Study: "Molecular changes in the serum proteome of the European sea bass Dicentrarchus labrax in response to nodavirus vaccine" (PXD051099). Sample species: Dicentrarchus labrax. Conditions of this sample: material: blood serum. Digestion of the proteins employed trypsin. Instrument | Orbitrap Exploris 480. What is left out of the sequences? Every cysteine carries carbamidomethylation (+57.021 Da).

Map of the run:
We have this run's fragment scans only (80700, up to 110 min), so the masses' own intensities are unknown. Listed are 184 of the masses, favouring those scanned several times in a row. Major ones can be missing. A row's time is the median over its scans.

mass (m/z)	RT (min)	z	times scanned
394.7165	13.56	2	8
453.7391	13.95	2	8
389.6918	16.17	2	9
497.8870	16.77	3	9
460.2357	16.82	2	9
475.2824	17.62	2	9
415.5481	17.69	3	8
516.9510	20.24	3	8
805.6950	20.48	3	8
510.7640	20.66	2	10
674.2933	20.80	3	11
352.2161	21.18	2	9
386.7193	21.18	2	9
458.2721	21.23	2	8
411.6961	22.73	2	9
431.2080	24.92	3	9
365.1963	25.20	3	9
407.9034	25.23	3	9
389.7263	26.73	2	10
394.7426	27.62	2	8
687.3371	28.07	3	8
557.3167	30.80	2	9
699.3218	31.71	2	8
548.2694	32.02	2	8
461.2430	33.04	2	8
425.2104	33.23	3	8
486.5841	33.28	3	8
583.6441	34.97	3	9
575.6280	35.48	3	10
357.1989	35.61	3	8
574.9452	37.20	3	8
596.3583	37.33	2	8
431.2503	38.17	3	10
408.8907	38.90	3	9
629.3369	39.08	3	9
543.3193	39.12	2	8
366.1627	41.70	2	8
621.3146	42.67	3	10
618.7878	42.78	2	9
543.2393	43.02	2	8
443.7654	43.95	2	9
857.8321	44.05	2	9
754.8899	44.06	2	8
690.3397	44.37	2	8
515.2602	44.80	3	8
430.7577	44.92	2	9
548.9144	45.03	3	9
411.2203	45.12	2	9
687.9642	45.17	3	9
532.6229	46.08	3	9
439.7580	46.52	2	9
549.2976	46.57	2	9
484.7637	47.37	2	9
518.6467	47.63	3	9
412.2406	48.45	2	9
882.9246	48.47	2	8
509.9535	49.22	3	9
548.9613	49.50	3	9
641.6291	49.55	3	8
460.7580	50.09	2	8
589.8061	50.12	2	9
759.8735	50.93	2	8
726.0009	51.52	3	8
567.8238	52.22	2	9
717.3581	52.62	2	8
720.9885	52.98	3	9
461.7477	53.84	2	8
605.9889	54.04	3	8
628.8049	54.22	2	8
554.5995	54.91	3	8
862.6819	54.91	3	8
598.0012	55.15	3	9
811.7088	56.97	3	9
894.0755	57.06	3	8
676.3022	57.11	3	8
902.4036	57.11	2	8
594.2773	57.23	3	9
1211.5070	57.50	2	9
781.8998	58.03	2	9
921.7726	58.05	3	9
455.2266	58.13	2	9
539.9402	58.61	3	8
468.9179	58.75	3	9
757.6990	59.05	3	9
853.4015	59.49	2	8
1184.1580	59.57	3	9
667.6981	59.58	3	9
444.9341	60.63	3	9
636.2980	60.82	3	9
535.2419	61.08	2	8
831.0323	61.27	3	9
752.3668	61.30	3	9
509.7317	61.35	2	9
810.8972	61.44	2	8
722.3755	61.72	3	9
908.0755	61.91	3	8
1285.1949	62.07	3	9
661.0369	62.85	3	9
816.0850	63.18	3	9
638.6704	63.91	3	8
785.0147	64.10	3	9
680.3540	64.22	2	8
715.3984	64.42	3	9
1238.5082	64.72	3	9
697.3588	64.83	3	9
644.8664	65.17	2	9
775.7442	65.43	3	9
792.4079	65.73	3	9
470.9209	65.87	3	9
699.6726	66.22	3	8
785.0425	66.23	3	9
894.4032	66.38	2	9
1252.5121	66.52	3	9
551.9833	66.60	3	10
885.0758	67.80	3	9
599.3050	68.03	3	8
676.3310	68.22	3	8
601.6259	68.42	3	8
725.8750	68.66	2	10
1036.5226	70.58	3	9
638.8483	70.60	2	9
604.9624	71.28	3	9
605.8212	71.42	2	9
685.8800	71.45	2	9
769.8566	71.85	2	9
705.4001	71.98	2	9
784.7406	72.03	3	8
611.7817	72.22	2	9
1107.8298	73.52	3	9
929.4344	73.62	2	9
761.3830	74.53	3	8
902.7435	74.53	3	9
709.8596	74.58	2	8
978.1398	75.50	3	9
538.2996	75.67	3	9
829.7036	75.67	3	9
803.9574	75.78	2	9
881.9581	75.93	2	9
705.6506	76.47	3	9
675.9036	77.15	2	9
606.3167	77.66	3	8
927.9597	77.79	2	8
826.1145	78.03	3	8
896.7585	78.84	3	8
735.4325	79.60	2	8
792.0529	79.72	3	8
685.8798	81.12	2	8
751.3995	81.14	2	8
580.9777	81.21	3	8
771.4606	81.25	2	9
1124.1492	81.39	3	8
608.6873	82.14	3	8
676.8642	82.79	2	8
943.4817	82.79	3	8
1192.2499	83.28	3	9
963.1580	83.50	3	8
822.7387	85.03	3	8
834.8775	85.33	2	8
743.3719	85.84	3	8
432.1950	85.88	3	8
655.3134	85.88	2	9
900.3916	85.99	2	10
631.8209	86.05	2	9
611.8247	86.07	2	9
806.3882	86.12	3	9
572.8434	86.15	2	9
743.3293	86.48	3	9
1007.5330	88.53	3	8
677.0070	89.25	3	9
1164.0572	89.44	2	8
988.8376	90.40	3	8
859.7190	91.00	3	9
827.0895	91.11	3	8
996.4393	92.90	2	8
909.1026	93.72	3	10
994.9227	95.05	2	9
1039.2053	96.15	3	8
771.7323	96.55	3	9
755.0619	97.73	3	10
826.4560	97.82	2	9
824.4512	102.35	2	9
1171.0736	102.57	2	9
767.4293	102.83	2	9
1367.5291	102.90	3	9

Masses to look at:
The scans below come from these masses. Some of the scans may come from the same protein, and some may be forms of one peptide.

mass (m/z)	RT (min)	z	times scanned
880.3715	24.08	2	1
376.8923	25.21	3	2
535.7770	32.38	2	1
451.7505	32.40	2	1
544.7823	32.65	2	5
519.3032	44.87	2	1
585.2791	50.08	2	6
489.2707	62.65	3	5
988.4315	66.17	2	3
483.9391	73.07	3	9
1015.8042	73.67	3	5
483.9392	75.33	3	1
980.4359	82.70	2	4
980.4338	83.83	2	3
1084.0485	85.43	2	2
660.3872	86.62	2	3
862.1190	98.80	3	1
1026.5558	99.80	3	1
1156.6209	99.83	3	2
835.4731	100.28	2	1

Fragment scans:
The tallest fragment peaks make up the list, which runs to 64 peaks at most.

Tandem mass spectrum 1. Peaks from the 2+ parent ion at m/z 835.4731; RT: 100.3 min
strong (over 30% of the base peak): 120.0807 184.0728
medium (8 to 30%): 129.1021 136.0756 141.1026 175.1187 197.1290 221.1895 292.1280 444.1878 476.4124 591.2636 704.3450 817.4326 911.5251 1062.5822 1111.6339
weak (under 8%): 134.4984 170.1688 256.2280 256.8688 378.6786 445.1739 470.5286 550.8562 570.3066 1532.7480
Fragment annotation: none
Proposed peptide: unidentified

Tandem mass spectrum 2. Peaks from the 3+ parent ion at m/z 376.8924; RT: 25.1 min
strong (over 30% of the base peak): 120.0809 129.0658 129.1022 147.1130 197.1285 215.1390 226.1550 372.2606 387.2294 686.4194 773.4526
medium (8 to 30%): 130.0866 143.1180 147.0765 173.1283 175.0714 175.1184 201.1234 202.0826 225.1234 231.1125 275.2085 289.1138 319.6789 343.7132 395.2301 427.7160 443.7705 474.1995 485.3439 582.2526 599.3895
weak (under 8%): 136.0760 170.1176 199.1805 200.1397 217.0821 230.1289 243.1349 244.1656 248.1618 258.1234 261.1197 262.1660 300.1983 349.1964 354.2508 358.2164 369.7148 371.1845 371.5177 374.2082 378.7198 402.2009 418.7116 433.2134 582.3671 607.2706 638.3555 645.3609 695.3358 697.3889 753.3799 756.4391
Fragment annotation: [(129.1022, "y1-H2O"), (130.0866, "y1-NH3"), (147.1130, "y1"), (215.1390, "a2"), (225.1234, "b2-H2O"), (226.1550, "y2-H2O"), (243.1349, "b2"), (244.1656, "y2"), (300.1983, "y5^2"), (343.7132, "y6^2"), (354.2508, "y3-H2O"), (372.2606, "y3"), (402.2009, "internal SLSN"), (443.7705, "y8^2"), (485.3439, "y4"), (582.3671, "y5-NH3"), (599.3895, "y5"), (686.4194, "y6")]
Proposed peptide: IESLSNLKPK
ID confidence: probable, 90%

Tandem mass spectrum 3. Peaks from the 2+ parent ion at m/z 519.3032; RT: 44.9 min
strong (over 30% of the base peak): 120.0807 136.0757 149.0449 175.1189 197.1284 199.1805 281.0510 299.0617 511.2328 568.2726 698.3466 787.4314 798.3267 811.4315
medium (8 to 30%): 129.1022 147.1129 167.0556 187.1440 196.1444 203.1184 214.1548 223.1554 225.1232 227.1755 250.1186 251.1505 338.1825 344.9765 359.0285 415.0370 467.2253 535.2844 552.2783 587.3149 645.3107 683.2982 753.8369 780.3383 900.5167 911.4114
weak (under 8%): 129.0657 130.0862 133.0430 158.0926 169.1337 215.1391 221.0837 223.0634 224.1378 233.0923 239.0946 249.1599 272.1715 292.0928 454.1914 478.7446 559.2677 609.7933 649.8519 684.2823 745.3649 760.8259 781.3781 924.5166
Fragment annotation: [(136.0757, "imm(Y)"), (158.0926, "y1-NH3"), (175.1189, "y1"), (199.1805, "a2"), (227.1755, "b2"), (535.2844, "y5"), (698.3466, "y6"), (811.4315, "y7"), (924.5166, "y8")]
Proposed peptide: LLIYSATTR
ID confidence: confident, 99%
Protein: Ig-like domain-containing protein (A0A8P4GNZ3)

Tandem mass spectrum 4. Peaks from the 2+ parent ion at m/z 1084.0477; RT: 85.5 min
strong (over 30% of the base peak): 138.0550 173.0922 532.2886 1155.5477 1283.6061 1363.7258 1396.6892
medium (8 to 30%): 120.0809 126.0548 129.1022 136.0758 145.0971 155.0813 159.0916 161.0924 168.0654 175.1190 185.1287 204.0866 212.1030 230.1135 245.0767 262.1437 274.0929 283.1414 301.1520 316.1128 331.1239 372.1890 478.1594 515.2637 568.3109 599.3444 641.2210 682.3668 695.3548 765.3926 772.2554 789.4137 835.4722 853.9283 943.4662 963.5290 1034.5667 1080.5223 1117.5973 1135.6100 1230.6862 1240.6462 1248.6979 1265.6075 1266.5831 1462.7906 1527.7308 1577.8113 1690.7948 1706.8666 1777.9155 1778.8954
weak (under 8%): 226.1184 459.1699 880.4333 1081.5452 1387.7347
Fragment annotation: [(161.0924, "y2"), (185.1287, "b2"), (212.1030, "internal GAT-H2O"), (230.1135, "internal GAT"), (262.1437, "y3"), (283.1414, "internal QAT-H2O"), (301.1520, "internal QAT"), (316.1128, "internal DEA"), (372.1890, "y5-H2O"), (568.3109, "b11^2"), (599.3444, "b6"), (682.3668, "b13^2"), (789.4137, "b15^2"), (835.4722, "b8"), (853.9283, "b16^2"), (963.5290, "b9"), (1034.5667, "b10"), (1117.5973, "b11-H2O"), (1135.6100, "b11"), (1230.6862, "b12-H2O"), (1248.6979, "b12"), (1363.7258, "b13"), (1462.7906, "b14"), (1577.8113, "b15"), (1706.8666, "b16"), (1777.9155, "b17")]
Proposed peptide: LAVSEVVHQATLDVDEAGATAA
ID confidence: confident, 99%
Protein: Thyroxine-binding globulin (LOC127375470, A0A8P4KNY5)

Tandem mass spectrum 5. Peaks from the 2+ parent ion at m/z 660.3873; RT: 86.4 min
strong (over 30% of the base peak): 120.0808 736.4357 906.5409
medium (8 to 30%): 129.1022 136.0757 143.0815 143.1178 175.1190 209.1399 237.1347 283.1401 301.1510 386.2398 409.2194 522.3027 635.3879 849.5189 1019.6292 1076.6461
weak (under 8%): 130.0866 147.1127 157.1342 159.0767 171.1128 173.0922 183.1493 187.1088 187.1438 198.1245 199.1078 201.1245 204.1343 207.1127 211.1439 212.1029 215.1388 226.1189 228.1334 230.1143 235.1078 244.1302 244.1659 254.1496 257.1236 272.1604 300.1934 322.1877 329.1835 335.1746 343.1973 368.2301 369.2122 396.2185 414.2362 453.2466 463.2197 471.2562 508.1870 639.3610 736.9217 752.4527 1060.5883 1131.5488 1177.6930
Fragment annotation: [(120.0808, "imm(F)"), (143.0815, "b2"), (143.1178, "internal GI-CO"), (159.0767, "internal TG"), (171.1128, "internal GI"), (173.0922, "internal AT"), (175.1190, "y1"), (187.1438, "internal IT-CO"), (201.1245, "internal LS"), (207.1127, "internal SF-CO"), (212.1029, "internal ATG-H2O"), (215.1388, "internal IT"), (226.1189, "b3-H2O"), (228.1334, "internal GIG"), (230.1143, "internal ATG"), (235.1078, "internal SF"), (244.1302, "b3"), (254.1496, "internal TGI-H2O"), (272.1604, "internal TGI"), (283.1401, "b4-H2O"), (301.1510, "b4"), (322.1877, "y2"), (329.1835, "internal TGIG"), (343.1973, "internal ATGI"), (386.2398, "a5"), (409.2194, "y3"), (414.2362, "b5"), (453.2466, "b6-H2O"), (471.2562, "b6"), (522.3027, "y4"), (635.3879, "y5"), (736.4357, "y6"), (849.5189, "y7"), (906.5409, "y8"), (1019.6292, "y9"), (1076.6461, "y10"), (1177.6930, "y11")]
Proposed peptide: AATGIGITLLSFR
ID confidence: confident, 99%
Protein: Thyroxine-binding globulin (LOC127375470, A0A8P4KNY5)

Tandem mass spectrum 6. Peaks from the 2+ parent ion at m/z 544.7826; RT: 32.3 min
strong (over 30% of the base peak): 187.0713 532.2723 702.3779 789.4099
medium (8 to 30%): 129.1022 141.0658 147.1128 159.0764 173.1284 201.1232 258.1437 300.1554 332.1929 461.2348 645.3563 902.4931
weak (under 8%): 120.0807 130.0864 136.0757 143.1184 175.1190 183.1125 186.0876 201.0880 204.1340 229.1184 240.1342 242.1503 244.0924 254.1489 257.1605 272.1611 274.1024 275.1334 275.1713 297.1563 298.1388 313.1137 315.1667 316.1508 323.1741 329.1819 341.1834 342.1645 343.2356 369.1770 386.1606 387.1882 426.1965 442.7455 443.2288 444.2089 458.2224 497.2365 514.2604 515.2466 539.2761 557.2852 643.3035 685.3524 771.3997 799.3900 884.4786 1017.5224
Fragment annotation: [(129.1022, "y1-H2O"), (130.0864, "y1-NH3"), (147.1128, "y1"), (159.0764, "a2"), (173.1284, "internal LS-CO"), (183.1125, "internal LS-H2O"), (186.0876, "internal GQ"), (187.0713, "b2"), (201.0880, "internal AE"), (201.1232, "internal LS"), (229.1184, "internal DL"), (242.1503, "internal GIA"), (257.1605, "y2-H2O"), (258.1437, "y2-NH3"), (272.1611, "a3"), (275.1713, "y2"), (298.1388, "internal DLS-H2O"), (300.1554, "b3"), (315.1667, "y3-NH3"), (316.1508, "internal DLS"), (329.1819, "internal SGIA"), (332.1929, "y3"), (369.1770, "b4-H2O"), (387.1882, "b4"), (426.1965, "b5-H2O"), (442.7455, "y9-H2O^2"), (443.2288, "y4-H2O"), (444.2089, "b5"), (461.2348, "y4"), (514.2604, "y5-H2O"), (515.2466, "y5-NH3"), (532.2723, "y5"), (645.3563, "y6"), (685.3524, "y7-NH3"), (702.3779, "y7"), (771.3997, "y8-H2O"), (789.4099, "y8"), (884.4786, "y9-H2O"), (902.4931, "y9"), (1017.5224, "y10")]
Proposed peptide: ADLSGIAEGQK
ID confidence: confident, 99%
Protein: Thyroxine-binding globulin (LOC127375470, A0A8P4KNY5)

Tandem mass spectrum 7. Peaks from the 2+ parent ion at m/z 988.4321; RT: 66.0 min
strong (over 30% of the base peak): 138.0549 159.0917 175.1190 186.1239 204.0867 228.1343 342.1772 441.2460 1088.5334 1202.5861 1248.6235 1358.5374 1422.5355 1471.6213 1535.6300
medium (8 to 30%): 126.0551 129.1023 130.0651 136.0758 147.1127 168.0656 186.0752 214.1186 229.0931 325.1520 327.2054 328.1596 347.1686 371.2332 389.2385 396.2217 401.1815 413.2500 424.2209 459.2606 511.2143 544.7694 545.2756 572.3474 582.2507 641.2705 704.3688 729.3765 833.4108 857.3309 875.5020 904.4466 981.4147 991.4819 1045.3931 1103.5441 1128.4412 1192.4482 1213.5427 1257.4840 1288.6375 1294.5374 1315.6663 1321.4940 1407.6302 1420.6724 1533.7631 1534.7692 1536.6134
Fragment annotation: [(175.1190, "y1"), (228.1343, "b2"), (325.1520, "b3-NH3"), (327.2054, "internal NVL"), (328.1596, "internal NNV"), (342.1772, "b3"), (347.1686, "y3"), (413.2500, "a4"), (424.2209, "b4-NH3"), (441.2460, "b4"), (641.2705, "y5"), (981.4147, "y9-CH4SO"), (1045.3931, "y9"), (1128.4412, "y10-CH4SO"), (1192.4482, "y10"), (1257.4840, "y11-CH4SO"), (1321.4940, "y11"), (1358.5374, "y12-CH4SO"), (1422.5355, "y12"), (1471.6213, "y13-CH4SO"), (1535.6300, "y13")]
Proposed peptide: LNNVLTEM[+15.9949]GMTDM[+15.9949]FGDR
ID confidence: probable, 90%
Protein: Thyroxine-binding globulin (LOC127375470, A0A8P4KNY5)
Apparently also in the isolation window: VVM[+15.9949]DGVQKTEVWSAVLNPSAEGGSQTVR (3+), giving y7 704.3688, y8 833.4108, y9 904.4466, y10 991.4819, y11 1088.5334, b10 1103.5441, y13 1315.6663

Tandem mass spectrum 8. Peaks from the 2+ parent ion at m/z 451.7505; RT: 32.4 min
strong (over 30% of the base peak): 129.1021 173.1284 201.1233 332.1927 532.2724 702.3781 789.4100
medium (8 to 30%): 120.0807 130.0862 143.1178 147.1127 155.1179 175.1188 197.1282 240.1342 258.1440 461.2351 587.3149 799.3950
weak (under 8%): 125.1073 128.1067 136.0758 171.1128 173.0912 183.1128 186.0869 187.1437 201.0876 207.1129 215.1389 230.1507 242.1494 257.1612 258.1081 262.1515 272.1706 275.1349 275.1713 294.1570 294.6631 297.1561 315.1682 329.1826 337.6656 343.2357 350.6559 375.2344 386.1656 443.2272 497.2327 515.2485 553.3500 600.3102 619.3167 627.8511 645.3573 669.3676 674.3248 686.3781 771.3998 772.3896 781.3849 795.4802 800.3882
Against scan 6, this peptide measures about 186.06 Da lighter. The peaks in common include that scan's y1, y2, y3, y4, y5, y6, y7 and y8. Moved by the same mass: scan 6's b4 to 201.1233 (b2 here), b5 to 258.1440 (b3 here).
Fragment annotation: [(129.1021, "y1-H2O"), (130.0862, "y1-NH3"), (143.1178, "internal GI-CO"), (147.1127, "y1"), (171.1128, "internal GI"), (173.0912, "internal AE-CO"), (173.1284, "a2"), (183.1128, "b2-H2O"), (186.0869, "internal GQ"), (201.0876, "internal AE"), (201.1233, "b2"), (230.1507, "a3"), (240.1342, "b3-H2O"), (242.1494, "internal GIA"), (257.1612, "y2-H2O"), (258.1081, "internal AEG"), (258.1440, "b3"), (275.1713, "y2"), (315.1682, "y3-NH3"), (329.1826, "internal SGIA"), (332.1927, "y3"), (386.1656, "internal AEGQ"), (443.2272, "y4-H2O"), (461.2351, "y4"), (515.2485, "y5-NH3"), (532.2724, "y5"), (645.3573, "y6"), (702.3781, "y7"), (771.3998, "y8-H2O"), (772.3896, "y8-NH3"), (789.4100, "y8")]
Proposed peptide: LSGIAEGQK
ID confidence: confident, 99%
Protein: Thyroxine-binding globulin (LOC127375470, A0A8P4KNY5)

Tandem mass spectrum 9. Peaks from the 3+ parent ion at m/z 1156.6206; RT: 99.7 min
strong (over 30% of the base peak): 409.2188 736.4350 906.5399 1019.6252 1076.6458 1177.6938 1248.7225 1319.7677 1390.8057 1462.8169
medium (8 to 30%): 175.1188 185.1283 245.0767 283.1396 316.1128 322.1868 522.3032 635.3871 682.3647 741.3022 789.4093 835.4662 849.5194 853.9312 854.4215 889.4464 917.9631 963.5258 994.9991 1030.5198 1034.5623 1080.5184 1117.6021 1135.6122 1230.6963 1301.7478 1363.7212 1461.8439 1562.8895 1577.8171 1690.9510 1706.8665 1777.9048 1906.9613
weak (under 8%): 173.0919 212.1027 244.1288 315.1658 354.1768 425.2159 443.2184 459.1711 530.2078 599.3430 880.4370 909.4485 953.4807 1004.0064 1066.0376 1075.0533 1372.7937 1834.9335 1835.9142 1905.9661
Against scan 4, this peptide measures about 1300.76 Da heavier. Recurring here: scan 4's b11, b13, b13^2, b15, b15^2, b16, b16^2 and b17. Shifted by that mass: scan 4's y2 to 1461.8439 (y15 here), y3 to 1562.8895 (y16 here).
Fragment annotation: [(173.0919, "internal AT"), (175.1188, "y1"), (185.1283, "b2"), (244.1288, "internal ATA"), (245.0767, "internal DE"), (315.1658, "internal ATAA"), (316.1128, "internal DEA"), (322.1868, "y2"), (409.2188, "y3"), (459.1711, "internal DVDE"), (522.3032, "y4"), (599.3430, "b6"), (635.3871, "y5"), (682.3647, "b13^2"), (736.4350, "y6"), (789.4093, "b15^2"), (835.4662, "b8"), (849.5194, "y7"), (853.9312, "b16^2"), (889.4464, "b17^2"), (906.5399, "y8"), (909.4485, "b18-NH3^2"), (917.9631, "b18^2"), (953.4807, "b19^2"), (963.5258, "b9"), (994.9991, "b20-H2O^2"), (1004.0064, "b20^2"), (1019.6252, "y9"), (1030.5198, "b21-H2O^2"), (1034.5623, "b10"), (1066.0376, "b22-H2O^2"), (1076.6458, "y10"), (1117.6021, "b11-H2O"), (1135.6122, "b11"), (1177.6938, "y11"), (1248.7225, "y12"), (1301.7478, "y13-H2O"), (1319.7677, "y13"), (1363.7212, "b13"), (1372.7937, "y14-H2O"), (1390.8057, "y14"), (1461.8439, "y15"), (1562.8895, "y16"), (1577.8171, "b15"), (1690.9510, "y18"), (1706.8665, "b16"), (1777.9048, "b17"), (1834.9335, "b18"), (1905.9661, "b19"), (1906.9613, "b19 M+1")]
Proposed peptide: LAVSEVVHQATLDVDEAGATAAAATGIGITLLSFR
ID confidence: confident, 99%
Protein: Thyroxine-binding globulin (LOC127375470, A0A8P4KNY5)

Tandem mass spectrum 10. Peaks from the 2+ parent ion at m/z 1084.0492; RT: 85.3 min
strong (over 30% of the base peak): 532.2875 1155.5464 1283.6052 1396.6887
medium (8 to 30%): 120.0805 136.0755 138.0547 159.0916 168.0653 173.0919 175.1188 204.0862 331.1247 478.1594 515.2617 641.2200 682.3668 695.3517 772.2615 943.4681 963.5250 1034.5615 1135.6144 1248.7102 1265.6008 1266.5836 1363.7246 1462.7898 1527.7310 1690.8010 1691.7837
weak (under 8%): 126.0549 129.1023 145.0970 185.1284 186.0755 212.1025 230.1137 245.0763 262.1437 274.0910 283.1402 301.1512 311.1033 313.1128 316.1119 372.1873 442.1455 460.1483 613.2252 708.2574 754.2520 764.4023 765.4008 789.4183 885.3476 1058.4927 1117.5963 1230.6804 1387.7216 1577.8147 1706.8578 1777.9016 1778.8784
The same precursor as scan 4 and at about the same time. Shared peaks include scan 4's b13, b13^2, b14, b15, b15^2, b16, b17 and y3.
Fragment annotation: [(185.1284, "b2"), (262.1437, "y3"), (372.1873, "y5-H2O"), (682.3668, "b13^2"), (789.4183, "b15^2"), (963.5250, "b9"), (1034.5615, "b10"), (1117.5963, "b11-H2O"), (1135.6144, "b11"), (1230.6804, "b12-H2O"), (1248.7102, "b12"), (1363.7246, "b13"), (1462.7898, "b14"), (1577.8147, "b15"), (1706.8578, "b16"), (1777.9016, "b17"), (1778.8784, "y18-H2O")]
Proposed peptide: LAVSEVVHQATLDVDEAGATAA
ID confidence: confident, 99%
Protein: Thyroxine-binding globulin (LOC127375470, A0A8P4KNY5)

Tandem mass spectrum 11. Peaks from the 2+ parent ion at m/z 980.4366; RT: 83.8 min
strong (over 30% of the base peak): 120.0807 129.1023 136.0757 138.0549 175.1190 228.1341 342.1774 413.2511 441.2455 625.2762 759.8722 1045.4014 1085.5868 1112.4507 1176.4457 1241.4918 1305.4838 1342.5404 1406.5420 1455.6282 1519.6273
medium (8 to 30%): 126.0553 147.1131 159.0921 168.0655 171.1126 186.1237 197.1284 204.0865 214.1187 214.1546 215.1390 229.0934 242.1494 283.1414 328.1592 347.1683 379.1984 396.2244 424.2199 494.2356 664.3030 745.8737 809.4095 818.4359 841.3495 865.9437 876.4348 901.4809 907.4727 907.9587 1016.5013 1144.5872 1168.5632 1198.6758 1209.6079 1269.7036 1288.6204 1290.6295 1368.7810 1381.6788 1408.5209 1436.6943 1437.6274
Compared with scan 7, this peptide measures about 15.99 Da lighter. Shared peaks include scan 7's b2, b3, b4, y1, y3 and y9. Moved by the same mass: that scan's y5 to 625.2762, y10 to 1176.4457, y11 to 1305.4838, y12 to 1406.5420, y13 to 1519.6273.
Fragment annotation: [(120.0807, "imm(F)"), (175.1190, "y1"), (228.1341, "b2"), (328.1592, "internal NNV"), (342.1774, "b3"), (347.1683, "y3"), (413.2511, "a4"), (424.2199, "b4-NH3"), (441.2455, "b4"), (494.2356, "y4"), (625.2762, "y5"), (841.3495, "y7"), (1045.4014, "y9"), (1112.4507, "y10-CH4SO"), (1176.4457, "y10"), (1241.4918, "y11-CH4SO"), (1305.4838, "y11"), (1342.5404, "y12-CH4SO"), (1406.5420, "y12"), (1455.6282, "y13-CH4SO"), (1519.6273, "y13")]
Proposed peptide: LNNVLTEMGM[+15.9949]TDMFGDR
ID confidence: confident, 98%
Protein: Thyroxine-binding globulin (LOC127375470, A0A8P4KNY5)

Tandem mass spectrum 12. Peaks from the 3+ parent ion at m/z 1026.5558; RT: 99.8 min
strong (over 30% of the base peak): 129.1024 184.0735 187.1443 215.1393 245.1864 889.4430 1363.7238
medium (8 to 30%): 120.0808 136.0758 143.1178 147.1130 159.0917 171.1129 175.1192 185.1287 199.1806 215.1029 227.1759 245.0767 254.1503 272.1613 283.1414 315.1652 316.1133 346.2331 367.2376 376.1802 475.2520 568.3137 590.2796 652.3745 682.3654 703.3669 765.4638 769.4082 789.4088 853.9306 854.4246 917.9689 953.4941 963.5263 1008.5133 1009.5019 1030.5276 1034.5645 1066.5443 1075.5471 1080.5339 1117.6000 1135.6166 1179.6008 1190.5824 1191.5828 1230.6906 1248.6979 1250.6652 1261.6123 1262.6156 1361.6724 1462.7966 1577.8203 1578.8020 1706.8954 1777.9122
Against scan 9, this peptide measures about 390.19 Da lighter. Shared peaks include scan 9's b13^2, b15, b15^2, b16^2, b17, b17^2, b18^2 and b19^2. Shifted by that mass: that scan's y5 to 245.1864 (y2 here), y6 to 346.2331 (y3 here).
Fragment annotation: [(185.1287, "b2"), (227.1759, "y2-H2O"), (245.1864, "y2"), (254.1503, "internal TGI-H2O"), (272.1613, "internal TGI"), (315.1652, "internal ATAA"), (316.1133, "internal DEA"), (346.2331, "y3"), (568.3137, "b11^2"), (682.3654, "b13^2"), (789.4088, "b15^2"), (853.9306, "b16^2"), (854.4246, "b16^2 M+1"), (889.4430, "b17^2"), (917.9689, "b18^2"), (953.4941, "b19^2"), (963.5263, "b9"), (1030.5276, "b21-H2O^2"), (1034.5645, "b10"), (1066.5443, "b22-NH3^2"), (1117.6000, "b11-H2O"), (1135.6166, "b11"), (1230.6906, "b12-H2O"), (1248.6979, "b12"), (1363.7238, "b13"), (1462.7966, "b14"), (1577.8203, "b15"), (1777.9122, "b17")]
Proposed peptide: LAVSEVVHQATLDVDEAGATAAAATGIGITLL
ID confidence: probable, 90%
Protein: Thyroxine-binding globulin (LOC127375470, A0A8P4KNY5)

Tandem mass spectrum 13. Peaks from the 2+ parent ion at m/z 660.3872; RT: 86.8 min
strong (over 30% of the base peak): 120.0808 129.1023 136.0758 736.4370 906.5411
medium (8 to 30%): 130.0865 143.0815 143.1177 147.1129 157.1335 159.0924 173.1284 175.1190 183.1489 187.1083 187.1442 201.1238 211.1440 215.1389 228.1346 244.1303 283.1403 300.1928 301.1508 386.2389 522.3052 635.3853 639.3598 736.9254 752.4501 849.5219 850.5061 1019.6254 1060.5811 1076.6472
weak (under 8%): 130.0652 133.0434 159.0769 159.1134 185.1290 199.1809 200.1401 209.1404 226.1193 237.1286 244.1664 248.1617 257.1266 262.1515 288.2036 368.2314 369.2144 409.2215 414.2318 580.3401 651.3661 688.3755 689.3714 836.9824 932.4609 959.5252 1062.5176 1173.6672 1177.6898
The same precursor as scan 5 and at about the same time. Recurring here: that scan's y4, y5, y6, y7, y8, y9, y10 and y11.
Fragment annotation: [(120.0808, "imm(F)"), (143.0815, "b2"), (159.0769, "internal TG"), (173.1284, "internal LS-CO"), (175.1190, "y1"), (187.1442, "internal IT-CO"), (201.1238, "internal LS"), (215.1389, "internal IT"), (226.1193, "b3-H2O"), (228.1346, "internal GIG"), (244.1303, "b3"), (283.1403, "b4-H2O"), (301.1508, "b4"), (386.2389, "a5"), (409.2215, "y3"), (414.2318, "b5"), (522.3052, "y4"), (580.3401, "y11-H2O^2"), (635.3853, "y5"), (736.4370, "y6"), (849.5219, "y7"), (906.5411, "y8"), (1019.6254, "y9"), (1076.6472, "y10"), (1177.6898, "y11")]
Proposed peptide: AATGIGITLLSFR
ID confidence: confident, 99%
Protein: Thyroxine-binding globulin (LOC127375470, A0A8P4KNY5)

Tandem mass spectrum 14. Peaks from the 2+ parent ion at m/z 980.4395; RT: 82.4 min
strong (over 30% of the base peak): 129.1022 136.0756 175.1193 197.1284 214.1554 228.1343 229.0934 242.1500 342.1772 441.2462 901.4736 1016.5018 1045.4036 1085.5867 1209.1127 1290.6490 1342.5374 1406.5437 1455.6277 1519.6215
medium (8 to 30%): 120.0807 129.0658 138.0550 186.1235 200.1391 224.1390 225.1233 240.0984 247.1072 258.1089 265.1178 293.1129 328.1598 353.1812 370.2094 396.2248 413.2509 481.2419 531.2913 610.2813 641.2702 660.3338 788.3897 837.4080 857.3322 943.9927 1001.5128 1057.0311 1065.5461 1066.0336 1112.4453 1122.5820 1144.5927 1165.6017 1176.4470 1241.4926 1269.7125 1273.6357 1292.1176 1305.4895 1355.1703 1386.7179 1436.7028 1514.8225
The same precursor as scan 11. A modification may sit on another residue here, which would move the fragments between the two sites. The peaks in common include scan 11's b3, b4, y1, y9, y10, y11, y12 and y13.
Fragment annotation: [(120.0807, "imm(F)"), (175.1193, "y1"), (200.1391, "a2"), (228.1343, "b2"), (328.1598, "internal NNV"), (342.1772, "b3"), (413.2509, "a4"), (441.2462, "b4"), (641.2702, "y5"), (1045.4036, "y9"), (1112.4453, "y10-CH4SO"), (1176.4470, "y10"), (1241.4926, "y11-CH4SO"), (1305.4895, "y11"), (1342.5374, "y12-CH4SO"), (1406.5437, "y12"), (1455.6277, "y13-CH4SO"), (1519.6215, "y13")]
Proposed peptide: LNNVLTEMGMTDM[+15.9949]FGDR
ID confidence: probable, 90%
Protein: Thyroxine-binding globulin (LOC127375470, A0A8P4KNY5)

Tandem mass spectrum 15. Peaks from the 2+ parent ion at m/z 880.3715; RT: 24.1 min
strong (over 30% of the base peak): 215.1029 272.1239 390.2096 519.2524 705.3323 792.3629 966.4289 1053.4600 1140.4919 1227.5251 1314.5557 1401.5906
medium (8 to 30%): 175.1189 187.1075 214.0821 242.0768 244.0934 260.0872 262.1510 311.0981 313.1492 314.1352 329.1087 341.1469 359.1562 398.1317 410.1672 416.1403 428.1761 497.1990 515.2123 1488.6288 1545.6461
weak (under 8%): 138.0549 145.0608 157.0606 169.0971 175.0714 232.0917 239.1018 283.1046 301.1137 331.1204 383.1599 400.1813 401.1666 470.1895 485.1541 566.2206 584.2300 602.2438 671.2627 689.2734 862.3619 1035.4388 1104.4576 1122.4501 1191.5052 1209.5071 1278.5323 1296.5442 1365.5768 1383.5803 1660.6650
Fragment annotation: [(145.0608, "internal GS"), (157.0606, "internal SS-H2O"), (175.0714, "internal SS"), (175.1189, "y1"), (187.1075, "a2"), (214.0821, "internal GSS-H2O"), (215.1029, "b2"), (232.0917, "internal GSS"), (242.0768, "internal DGS-H2O"), (260.0872, "internal DGS"), (262.1510, "y2"), (272.1239, "b3"), (341.1469, "b4-H2O"), (359.1562, "b4"), (390.2096, "y3"), (428.1761, "b5-H2O"), (515.2123, "b6-H2O"), (519.2524, "y4"), (602.2438, "b7-H2O"), (689.2734, "b8-H2O"), (705.3323, "y5"), (792.3629, "y6"), (862.3619, "y7-NH3"), (966.4289, "y8"), (1053.4600, "y9"), (1140.4919, "y10"), (1209.5071, "y11-H2O"), (1227.5251, "y11"), (1296.5442, "y12-H2O"), (1314.5557, "y12"), (1383.5803, "y13-H2O"), (1401.5906, "y13"), (1488.6288, "y14"), (1545.6461, "y15"), (1660.6650, "y16")]
Proposed peptide: VDGSSSSSSSSSWEQSR
ID confidence: confident, 99%
Protein: Ig-like domain-containing protein (A0A8P4GNZ3)

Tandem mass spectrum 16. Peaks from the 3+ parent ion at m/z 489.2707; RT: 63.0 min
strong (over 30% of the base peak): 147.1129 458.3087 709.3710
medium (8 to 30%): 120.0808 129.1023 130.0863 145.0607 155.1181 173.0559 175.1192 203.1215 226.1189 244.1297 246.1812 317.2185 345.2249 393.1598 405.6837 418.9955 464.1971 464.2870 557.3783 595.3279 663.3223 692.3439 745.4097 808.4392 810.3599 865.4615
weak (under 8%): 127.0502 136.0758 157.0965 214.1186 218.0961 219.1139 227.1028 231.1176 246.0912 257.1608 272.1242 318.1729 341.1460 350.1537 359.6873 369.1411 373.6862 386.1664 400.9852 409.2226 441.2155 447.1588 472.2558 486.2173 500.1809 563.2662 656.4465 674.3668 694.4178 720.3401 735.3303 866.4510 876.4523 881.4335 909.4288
Fragment annotation: [(120.0808, "imm(F)"), (175.1192, "y1"), (257.1608, "y2-NH3"), (345.2249, "y3"), (405.6837, "b6^2"), (458.3087, "y4"), (557.3783, "y5"), (656.4465, "y6"), (663.3223, "b5"), (810.3599, "b6"), (881.4335, "a7"), (909.4288, "b7")]
Proposed peptide: FDRPFM[+15.9949]VVIAVR
ID confidence: confident, 99%
Protein: Thyroxine-binding globulin (LOC127375470, A0A8P4KNY5)

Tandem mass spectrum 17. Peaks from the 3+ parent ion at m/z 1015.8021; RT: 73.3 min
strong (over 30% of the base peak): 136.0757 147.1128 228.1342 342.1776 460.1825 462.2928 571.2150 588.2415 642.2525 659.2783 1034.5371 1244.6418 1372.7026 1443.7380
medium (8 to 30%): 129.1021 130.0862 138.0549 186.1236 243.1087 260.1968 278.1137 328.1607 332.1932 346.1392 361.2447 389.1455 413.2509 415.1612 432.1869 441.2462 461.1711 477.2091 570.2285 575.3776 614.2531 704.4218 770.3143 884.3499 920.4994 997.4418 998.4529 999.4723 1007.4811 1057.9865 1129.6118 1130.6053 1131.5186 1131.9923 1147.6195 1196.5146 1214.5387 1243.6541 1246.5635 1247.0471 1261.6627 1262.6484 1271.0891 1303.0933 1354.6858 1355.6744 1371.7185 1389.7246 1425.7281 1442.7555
Against scan 7, the neutral mass is about 1069.53 Da heavier. Shared peaks include scan 7's b2, b3 and b4.
Fragment annotation: [(129.1021, "y1-H2O"), (130.0862, "y1-NH3"), (147.1128, "y1"), (228.1342, "b2"), (332.1932, "y3"), (342.1776, "b3"), (413.2509, "a4"), (441.2462, "b4"), (1057.9865, "y20^2"), (1271.0891, "y24-CH4SO^2"), (1303.0933, "y24^2")]
Proposed peptide: LNNVLTEM[+15.9949]GMTDM[+15.9949]FGDRADLSGIAEGQK
ID confidence: possible, 55%
Competing matches: LNNVLTEM[+15.9949]GM[+15.9949]TDMFGDRADLSGIAEGQK, unlikely, 30%
Protein: Thyroxine-binding globulin (LOC127375470, A0A8P4KNY5)

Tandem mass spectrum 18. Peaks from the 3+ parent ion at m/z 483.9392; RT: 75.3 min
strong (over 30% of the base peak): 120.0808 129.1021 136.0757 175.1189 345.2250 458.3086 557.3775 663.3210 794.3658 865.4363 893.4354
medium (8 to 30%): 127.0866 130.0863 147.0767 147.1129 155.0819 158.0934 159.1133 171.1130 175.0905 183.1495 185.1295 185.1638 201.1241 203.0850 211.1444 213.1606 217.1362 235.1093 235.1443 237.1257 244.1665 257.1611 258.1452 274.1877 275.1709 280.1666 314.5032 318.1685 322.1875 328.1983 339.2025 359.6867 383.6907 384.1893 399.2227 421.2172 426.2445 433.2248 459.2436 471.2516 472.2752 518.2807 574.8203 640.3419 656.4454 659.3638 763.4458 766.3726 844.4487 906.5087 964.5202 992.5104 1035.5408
Relative to scan 16, this peptide measures about 15.99 Da lighter. Shared peaks include scan 16's b5, y1, y3, y4, y5 and y6. Moved by the same mass: scan 16's b6 to 794.3658, b7 to 893.4354.
Fragment annotation: [(120.0808, "imm(F)"), (158.0934, "y1-NH3"), (171.1130, "internal AV"), (175.1189, "y1"), (185.1295, "internal IA"), (185.1638, "internal VI-CO"), (213.1606, "internal VI"), (235.1093, "a2"), (257.1611, "y2-NH3"), (274.1877, "y2"), (328.1983, "y3-NH3"), (345.2250, "y3"), (458.3086, "y4"), (557.3775, "y5"), (656.4454, "y6"), (663.3210, "b5"), (766.3726, "a6"), (794.3658, "b6"), (865.4363, "a7"), (893.4354, "b7"), (992.5104, "b8")]
Proposed peptide: FDRPFMVVIAVR
ID confidence: confident, 99%
Protein: Thyroxine-binding globulin (LOC127375470, A0A8P4KNY5)

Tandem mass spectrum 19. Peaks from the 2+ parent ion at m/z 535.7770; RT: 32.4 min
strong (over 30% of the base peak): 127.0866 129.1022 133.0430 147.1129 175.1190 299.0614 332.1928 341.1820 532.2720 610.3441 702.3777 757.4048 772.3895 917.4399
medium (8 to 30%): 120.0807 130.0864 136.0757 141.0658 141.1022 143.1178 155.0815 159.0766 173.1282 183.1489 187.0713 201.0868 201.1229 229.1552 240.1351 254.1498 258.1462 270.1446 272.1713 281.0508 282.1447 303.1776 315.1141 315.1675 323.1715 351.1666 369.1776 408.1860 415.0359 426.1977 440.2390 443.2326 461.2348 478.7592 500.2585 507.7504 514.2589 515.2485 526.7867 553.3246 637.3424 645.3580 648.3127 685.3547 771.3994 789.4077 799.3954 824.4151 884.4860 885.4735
Relative to scan 6, this peptide measures about 18.01 Da lighter. Shared peaks include that scan's b2, y1, y3, y4, y5, y6 and y7. Shifted by that mass: that scan's b4 to 369.1776, b5 to 426.1977, y8 to 771.3994, y9 to 884.4860.
Fragment annotation: [(129.1022, "y1-H2O"), (130.0864, "y1-NH3"), (147.1129, "y1"), (159.0766, "a2"), (187.0713, "b2"), (240.1351, "internal LS[-18.0106]G"), (258.1462, "y2-NH3"), (282.1447, "b3-H2O"), (315.1675, "y3-NH3"), (332.1928, "y3"), (341.1820, "a4"), (351.1666, "b4-H2O"), (369.1776, "b4"), (408.1860, "b5-H2O"), (426.1977, "b5"), (461.2348, "y4"), (500.2585, "y10^2"), (514.2589, "y5-H2O"), (515.2485, "y5-NH3"), (532.2720, "y5"), (645.3580, "y6"), (685.3547, "y7-NH3"), (702.3777, "y7"), (771.3994, "y8"), (884.4860, "y9")]
Proposed peptide: ADLS[-18.0106]GIAEGQK
ID confidence: possible, 55%
Competing matches: AD[-18.0106]LSGIAEGQK, unlikely, 5%
Protein: Thyroxine-binding globulin (LOC127375470, A0A8P4KNY5), if the peptide is right

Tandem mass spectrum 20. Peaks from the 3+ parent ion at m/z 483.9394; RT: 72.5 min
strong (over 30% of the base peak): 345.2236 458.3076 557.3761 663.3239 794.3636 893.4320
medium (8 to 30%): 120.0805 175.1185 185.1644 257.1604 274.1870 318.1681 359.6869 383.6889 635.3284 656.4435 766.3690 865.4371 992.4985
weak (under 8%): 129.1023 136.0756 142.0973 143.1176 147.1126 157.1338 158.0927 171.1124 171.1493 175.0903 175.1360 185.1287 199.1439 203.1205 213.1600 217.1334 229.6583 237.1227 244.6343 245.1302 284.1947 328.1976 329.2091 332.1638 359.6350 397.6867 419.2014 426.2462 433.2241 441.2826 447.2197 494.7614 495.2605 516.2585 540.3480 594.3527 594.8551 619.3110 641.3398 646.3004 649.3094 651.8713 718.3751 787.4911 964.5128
The same precursor as scan 18, but 3 min earlier. Shared peaks include that scan's b7, b8, y1, y2, y3, y4, y5 and y6.
Fragment annotation: [(120.0805, "imm(F)"), (143.1176, "internal AV-CO"), (157.1338, "internal IA-CO"), (158.0927, "y1-NH3"), (171.1124, "internal AV"), (171.1493, "internal VV-CO"), (175.1185, "y1"), (185.1287, "internal IA"), (185.1644, "internal VI-CO"), (199.1439, "internal VV"), (213.1600, "internal VI"), (217.1334, "internal PF-CO"), (229.6583, "y4^2"), (245.1302, "internal PF"), (257.1604, "y2-NH3"), (274.1870, "y2"), (284.1947, "internal VIA"), (328.1976, "y3-NH3"), (332.1638, "b5^2"), (345.2236, "y3"), (397.6867, "b6^2"), (419.2014, "b3"), (441.2826, "y4-NH3"), (447.2197, "b7^2"), (458.3076, "y4"), (516.2585, "b4"), (540.3480, "y5-NH3"), (557.3761, "y5"), (594.3527, "y10^2"), (594.8551, "y10^2 M+1"), (635.3284, "a5"), (646.3004, "b5-NH3"), (651.8713, "y11^2"), (656.4435, "y6"), (663.3239, "b5"), (766.3690, "a6"), (787.4911, "y7"), (794.3636, "b6"), (865.4371, "a7"), (893.4320, "b7"), (992.4985, "b8")]
Proposed peptide: FDRPFMVVIAVR
ID confidence: confident, 99%
Protein: Thyroxine-binding globulin (LOC127375470, A0A8P4KNY5)

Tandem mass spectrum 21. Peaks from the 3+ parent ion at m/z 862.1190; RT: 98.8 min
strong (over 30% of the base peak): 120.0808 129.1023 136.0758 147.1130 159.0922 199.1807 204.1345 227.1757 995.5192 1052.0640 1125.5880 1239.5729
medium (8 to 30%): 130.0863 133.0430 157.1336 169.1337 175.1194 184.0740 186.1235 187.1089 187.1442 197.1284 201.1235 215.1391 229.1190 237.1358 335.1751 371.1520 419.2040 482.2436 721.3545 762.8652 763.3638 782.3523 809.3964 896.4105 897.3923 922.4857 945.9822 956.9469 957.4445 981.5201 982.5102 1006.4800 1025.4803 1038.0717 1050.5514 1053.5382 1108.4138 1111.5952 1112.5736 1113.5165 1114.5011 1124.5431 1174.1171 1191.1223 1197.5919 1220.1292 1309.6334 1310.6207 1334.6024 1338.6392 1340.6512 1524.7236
Fragment annotation: [(120.0808, "imm(F)"), (129.1023, "y1-H2O"), (130.0863, "y1-NH3"), (147.1130, "y1"), (186.1235, "y2-H2O"), (187.1089, "y2-NH3"), (204.1345, "y2"), (335.1751, "y3"), (419.2040, "b3"), (482.2436, "y4"), (945.9822, "b16^2"), (995.5192, "b17^2"), (1052.0640, "b18^2"), (1125.5880, "b19^2"), (1191.1223, "b20^2")]
Proposed peptide: FDRPFMVVIAVRDTENVLFMGK
ID confidence: probable, 90%
Protein: Thyroxine-binding globulin (LOC127375470, A0A8P4KNY5)

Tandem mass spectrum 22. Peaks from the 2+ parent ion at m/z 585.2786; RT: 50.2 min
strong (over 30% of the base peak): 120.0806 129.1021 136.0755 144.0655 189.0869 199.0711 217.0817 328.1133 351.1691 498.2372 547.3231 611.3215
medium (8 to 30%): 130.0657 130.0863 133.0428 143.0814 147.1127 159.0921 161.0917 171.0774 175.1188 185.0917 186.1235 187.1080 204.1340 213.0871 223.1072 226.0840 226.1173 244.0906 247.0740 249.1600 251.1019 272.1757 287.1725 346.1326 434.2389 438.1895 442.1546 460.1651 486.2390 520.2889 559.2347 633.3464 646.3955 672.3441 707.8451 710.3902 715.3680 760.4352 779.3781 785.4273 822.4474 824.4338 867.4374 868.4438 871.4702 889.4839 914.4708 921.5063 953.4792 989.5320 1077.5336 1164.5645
Fragment annotation: [(120.0806, "imm(F)"), (129.1021, "y1-H2O"), (130.0863, "y1-NH3"), (147.1127, "y1"), (186.1235, "y2-H2O"), (187.1080, "y2-NH3"), (189.0869, "a2"), (199.0711, "b2-H2O"), (204.1340, "y2"), (217.0817, "b2"), (226.0840, "internal EN-H2O"), (244.0906, "internal EN"), (287.1725, "y3-CH4SO"), (328.1133, "b3-H2O"), (351.1691, "y3"), (434.2389, "y4-CH4SO"), (442.1546, "b4-H2O"), (460.1651, "b4"), (498.2372, "y4"), (547.3231, "y5-CH4SO"), (559.2347, "b5"), (611.3215, "y5"), (646.3955, "y6-CH4SO"), (710.3902, "y6"), (760.4352, "y7-CH4SO"), (824.4338, "y7"), (953.4792, "y8")]
Proposed peptide: DTENVLFM[+15.9949]GK
ID confidence: confident, 99%
Protein: Thyroxine-binding globulin (LOC127375470, A0A8P4KNY5)

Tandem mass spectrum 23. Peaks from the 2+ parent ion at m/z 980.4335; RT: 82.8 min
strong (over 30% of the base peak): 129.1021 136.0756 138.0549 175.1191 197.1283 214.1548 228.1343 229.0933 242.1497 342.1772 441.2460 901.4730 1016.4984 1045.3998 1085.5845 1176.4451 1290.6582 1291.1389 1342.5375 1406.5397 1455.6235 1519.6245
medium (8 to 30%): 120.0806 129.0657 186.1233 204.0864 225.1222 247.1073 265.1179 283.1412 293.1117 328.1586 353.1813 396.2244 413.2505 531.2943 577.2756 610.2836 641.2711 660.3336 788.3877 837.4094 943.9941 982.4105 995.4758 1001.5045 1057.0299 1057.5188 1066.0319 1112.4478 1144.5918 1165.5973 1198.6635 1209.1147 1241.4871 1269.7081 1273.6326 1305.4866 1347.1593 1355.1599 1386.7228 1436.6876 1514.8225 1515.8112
Same precursor as scan 11. A modification may sit on another residue here, which would move the fragments between the two sites. The peaks in common include that scan's b3, b4, y1, y9, y10, y11, y12 and y13.
Fragment annotation: [(120.0806, "imm(F)"), (175.1191, "y1"), (228.1343, "b2"), (342.1772, "b3"), (413.2505, "a4"), (441.2460, "b4"), (577.2756, "y5-CH4SO"), (641.2711, "y5"), (1045.3998, "y9"), (1112.4478, "y10-CH4SO"), (1176.4451, "y10"), (1241.4871, "y11-CH4SO"), (1305.4866, "y11"), (1342.5375, "y12-CH4SO"), (1406.5397, "y12"), (1455.6235, "y13-CH4SO"), (1519.6245, "y13")]
Proposed peptide: LNNVLTEMGMTDM[+15.9949]FGDR
ID confidence: probable, 95%
Protein: Thyroxine-binding globulin (LOC127375470, A0A8P4KNY5)

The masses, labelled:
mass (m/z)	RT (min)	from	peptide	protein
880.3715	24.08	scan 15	VDGSSSSSSSSSWEQSR	Ig-like domain-containing protein (A0A8P4GNZ3)
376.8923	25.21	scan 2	IESLSNLKPK	-
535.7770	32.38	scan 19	ADLS[-18.0106]GIAEGQK (uncertain)	Thyroxine-binding globulin (A0A8P4KNY5), if the peptide is right
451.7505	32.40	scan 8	LSGIAEGQK	Thyroxine-binding globulin (A0A8P4KNY5)
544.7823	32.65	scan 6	ADLSGIAEGQK	Thyroxine-binding globulin (A0A8P4KNY5)
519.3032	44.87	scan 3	LLIYSATTR	Ig-like domain-containing protein (A0A8P4GNZ3)
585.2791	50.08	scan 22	DTENVLFM[+15.9949]GK	Thyroxine-binding globulin (A0A8P4KNY5)
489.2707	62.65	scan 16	FDRPFM[+15.9949]VVIAVR	Thyroxine-binding globulin (A0A8P4KNY5)
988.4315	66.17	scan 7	LNNVLTEM[+15.9949]GMTDM[+15.9949]FGDR	Thyroxine-binding globulin (A0A8P4KNY5)
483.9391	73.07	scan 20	FDRPFMVVIAVR	Thyroxine-binding globulin (A0A8P4KNY5)
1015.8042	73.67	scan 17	LNNVLTEM[+15.9949]GMTDM[+15.9949]FGDRADLSGIAEGQK (site uncertain)	Thyroxine-binding globulin (A0A8P4KNY5)
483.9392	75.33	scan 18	FDRPFMVVIAVR	Thyroxine-binding globulin (A0A8P4KNY5)
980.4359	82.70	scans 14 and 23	LNNVLTEMGMTDM[+15.9949]FGDR	Thyroxine-binding globulin (A0A8P4KNY5)
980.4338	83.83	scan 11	LNNVLTEMGM[+15.9949]TDMFGDR	Thyroxine-binding globulin (A0A8P4KNY5)
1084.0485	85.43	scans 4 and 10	LAVSEVVHQATLDVDEAGATAA	Thyroxine-binding globulin (A0A8P4KNY5)
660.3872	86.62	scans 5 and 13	AATGIGITLLSFR	Thyroxine-binding globulin (A0A8P4KNY5)
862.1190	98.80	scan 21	FDRPFMVVIAVRDTENVLFMGK	Thyroxine-binding globulin (A0A8P4KNY5)
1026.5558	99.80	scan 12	LAVSEVVHQATLDVDEAGATAAAATGIGITLL	Thyroxine-binding globulin (A0A8P4KNY5)
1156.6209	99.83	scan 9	LAVSEVVHQATLDVDEAGATAAAATGIGITLLSFR	Thyroxine-binding globulin (A0A8P4KNY5)
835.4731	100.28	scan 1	no label	-

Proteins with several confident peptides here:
- Scans 3 and 15: 2 peptides of Ig-like domain-containing protein (A0A8P4GNZ3). These scans cover residues 67-75 and 170-186 of its 239 residues.
- Scans 4, 5, 6, 7, 8, 9, 10, 11, 12, 13, 14, 16, 17, 18, 20, 21, 22 and 23: 11 peptides of Thyroxine-binding globulin (LOC127375470, A0A8P4KNY5). These scans cover residues 319-381 and 388-409 of its 415 residues. Scan 19 may belong here too.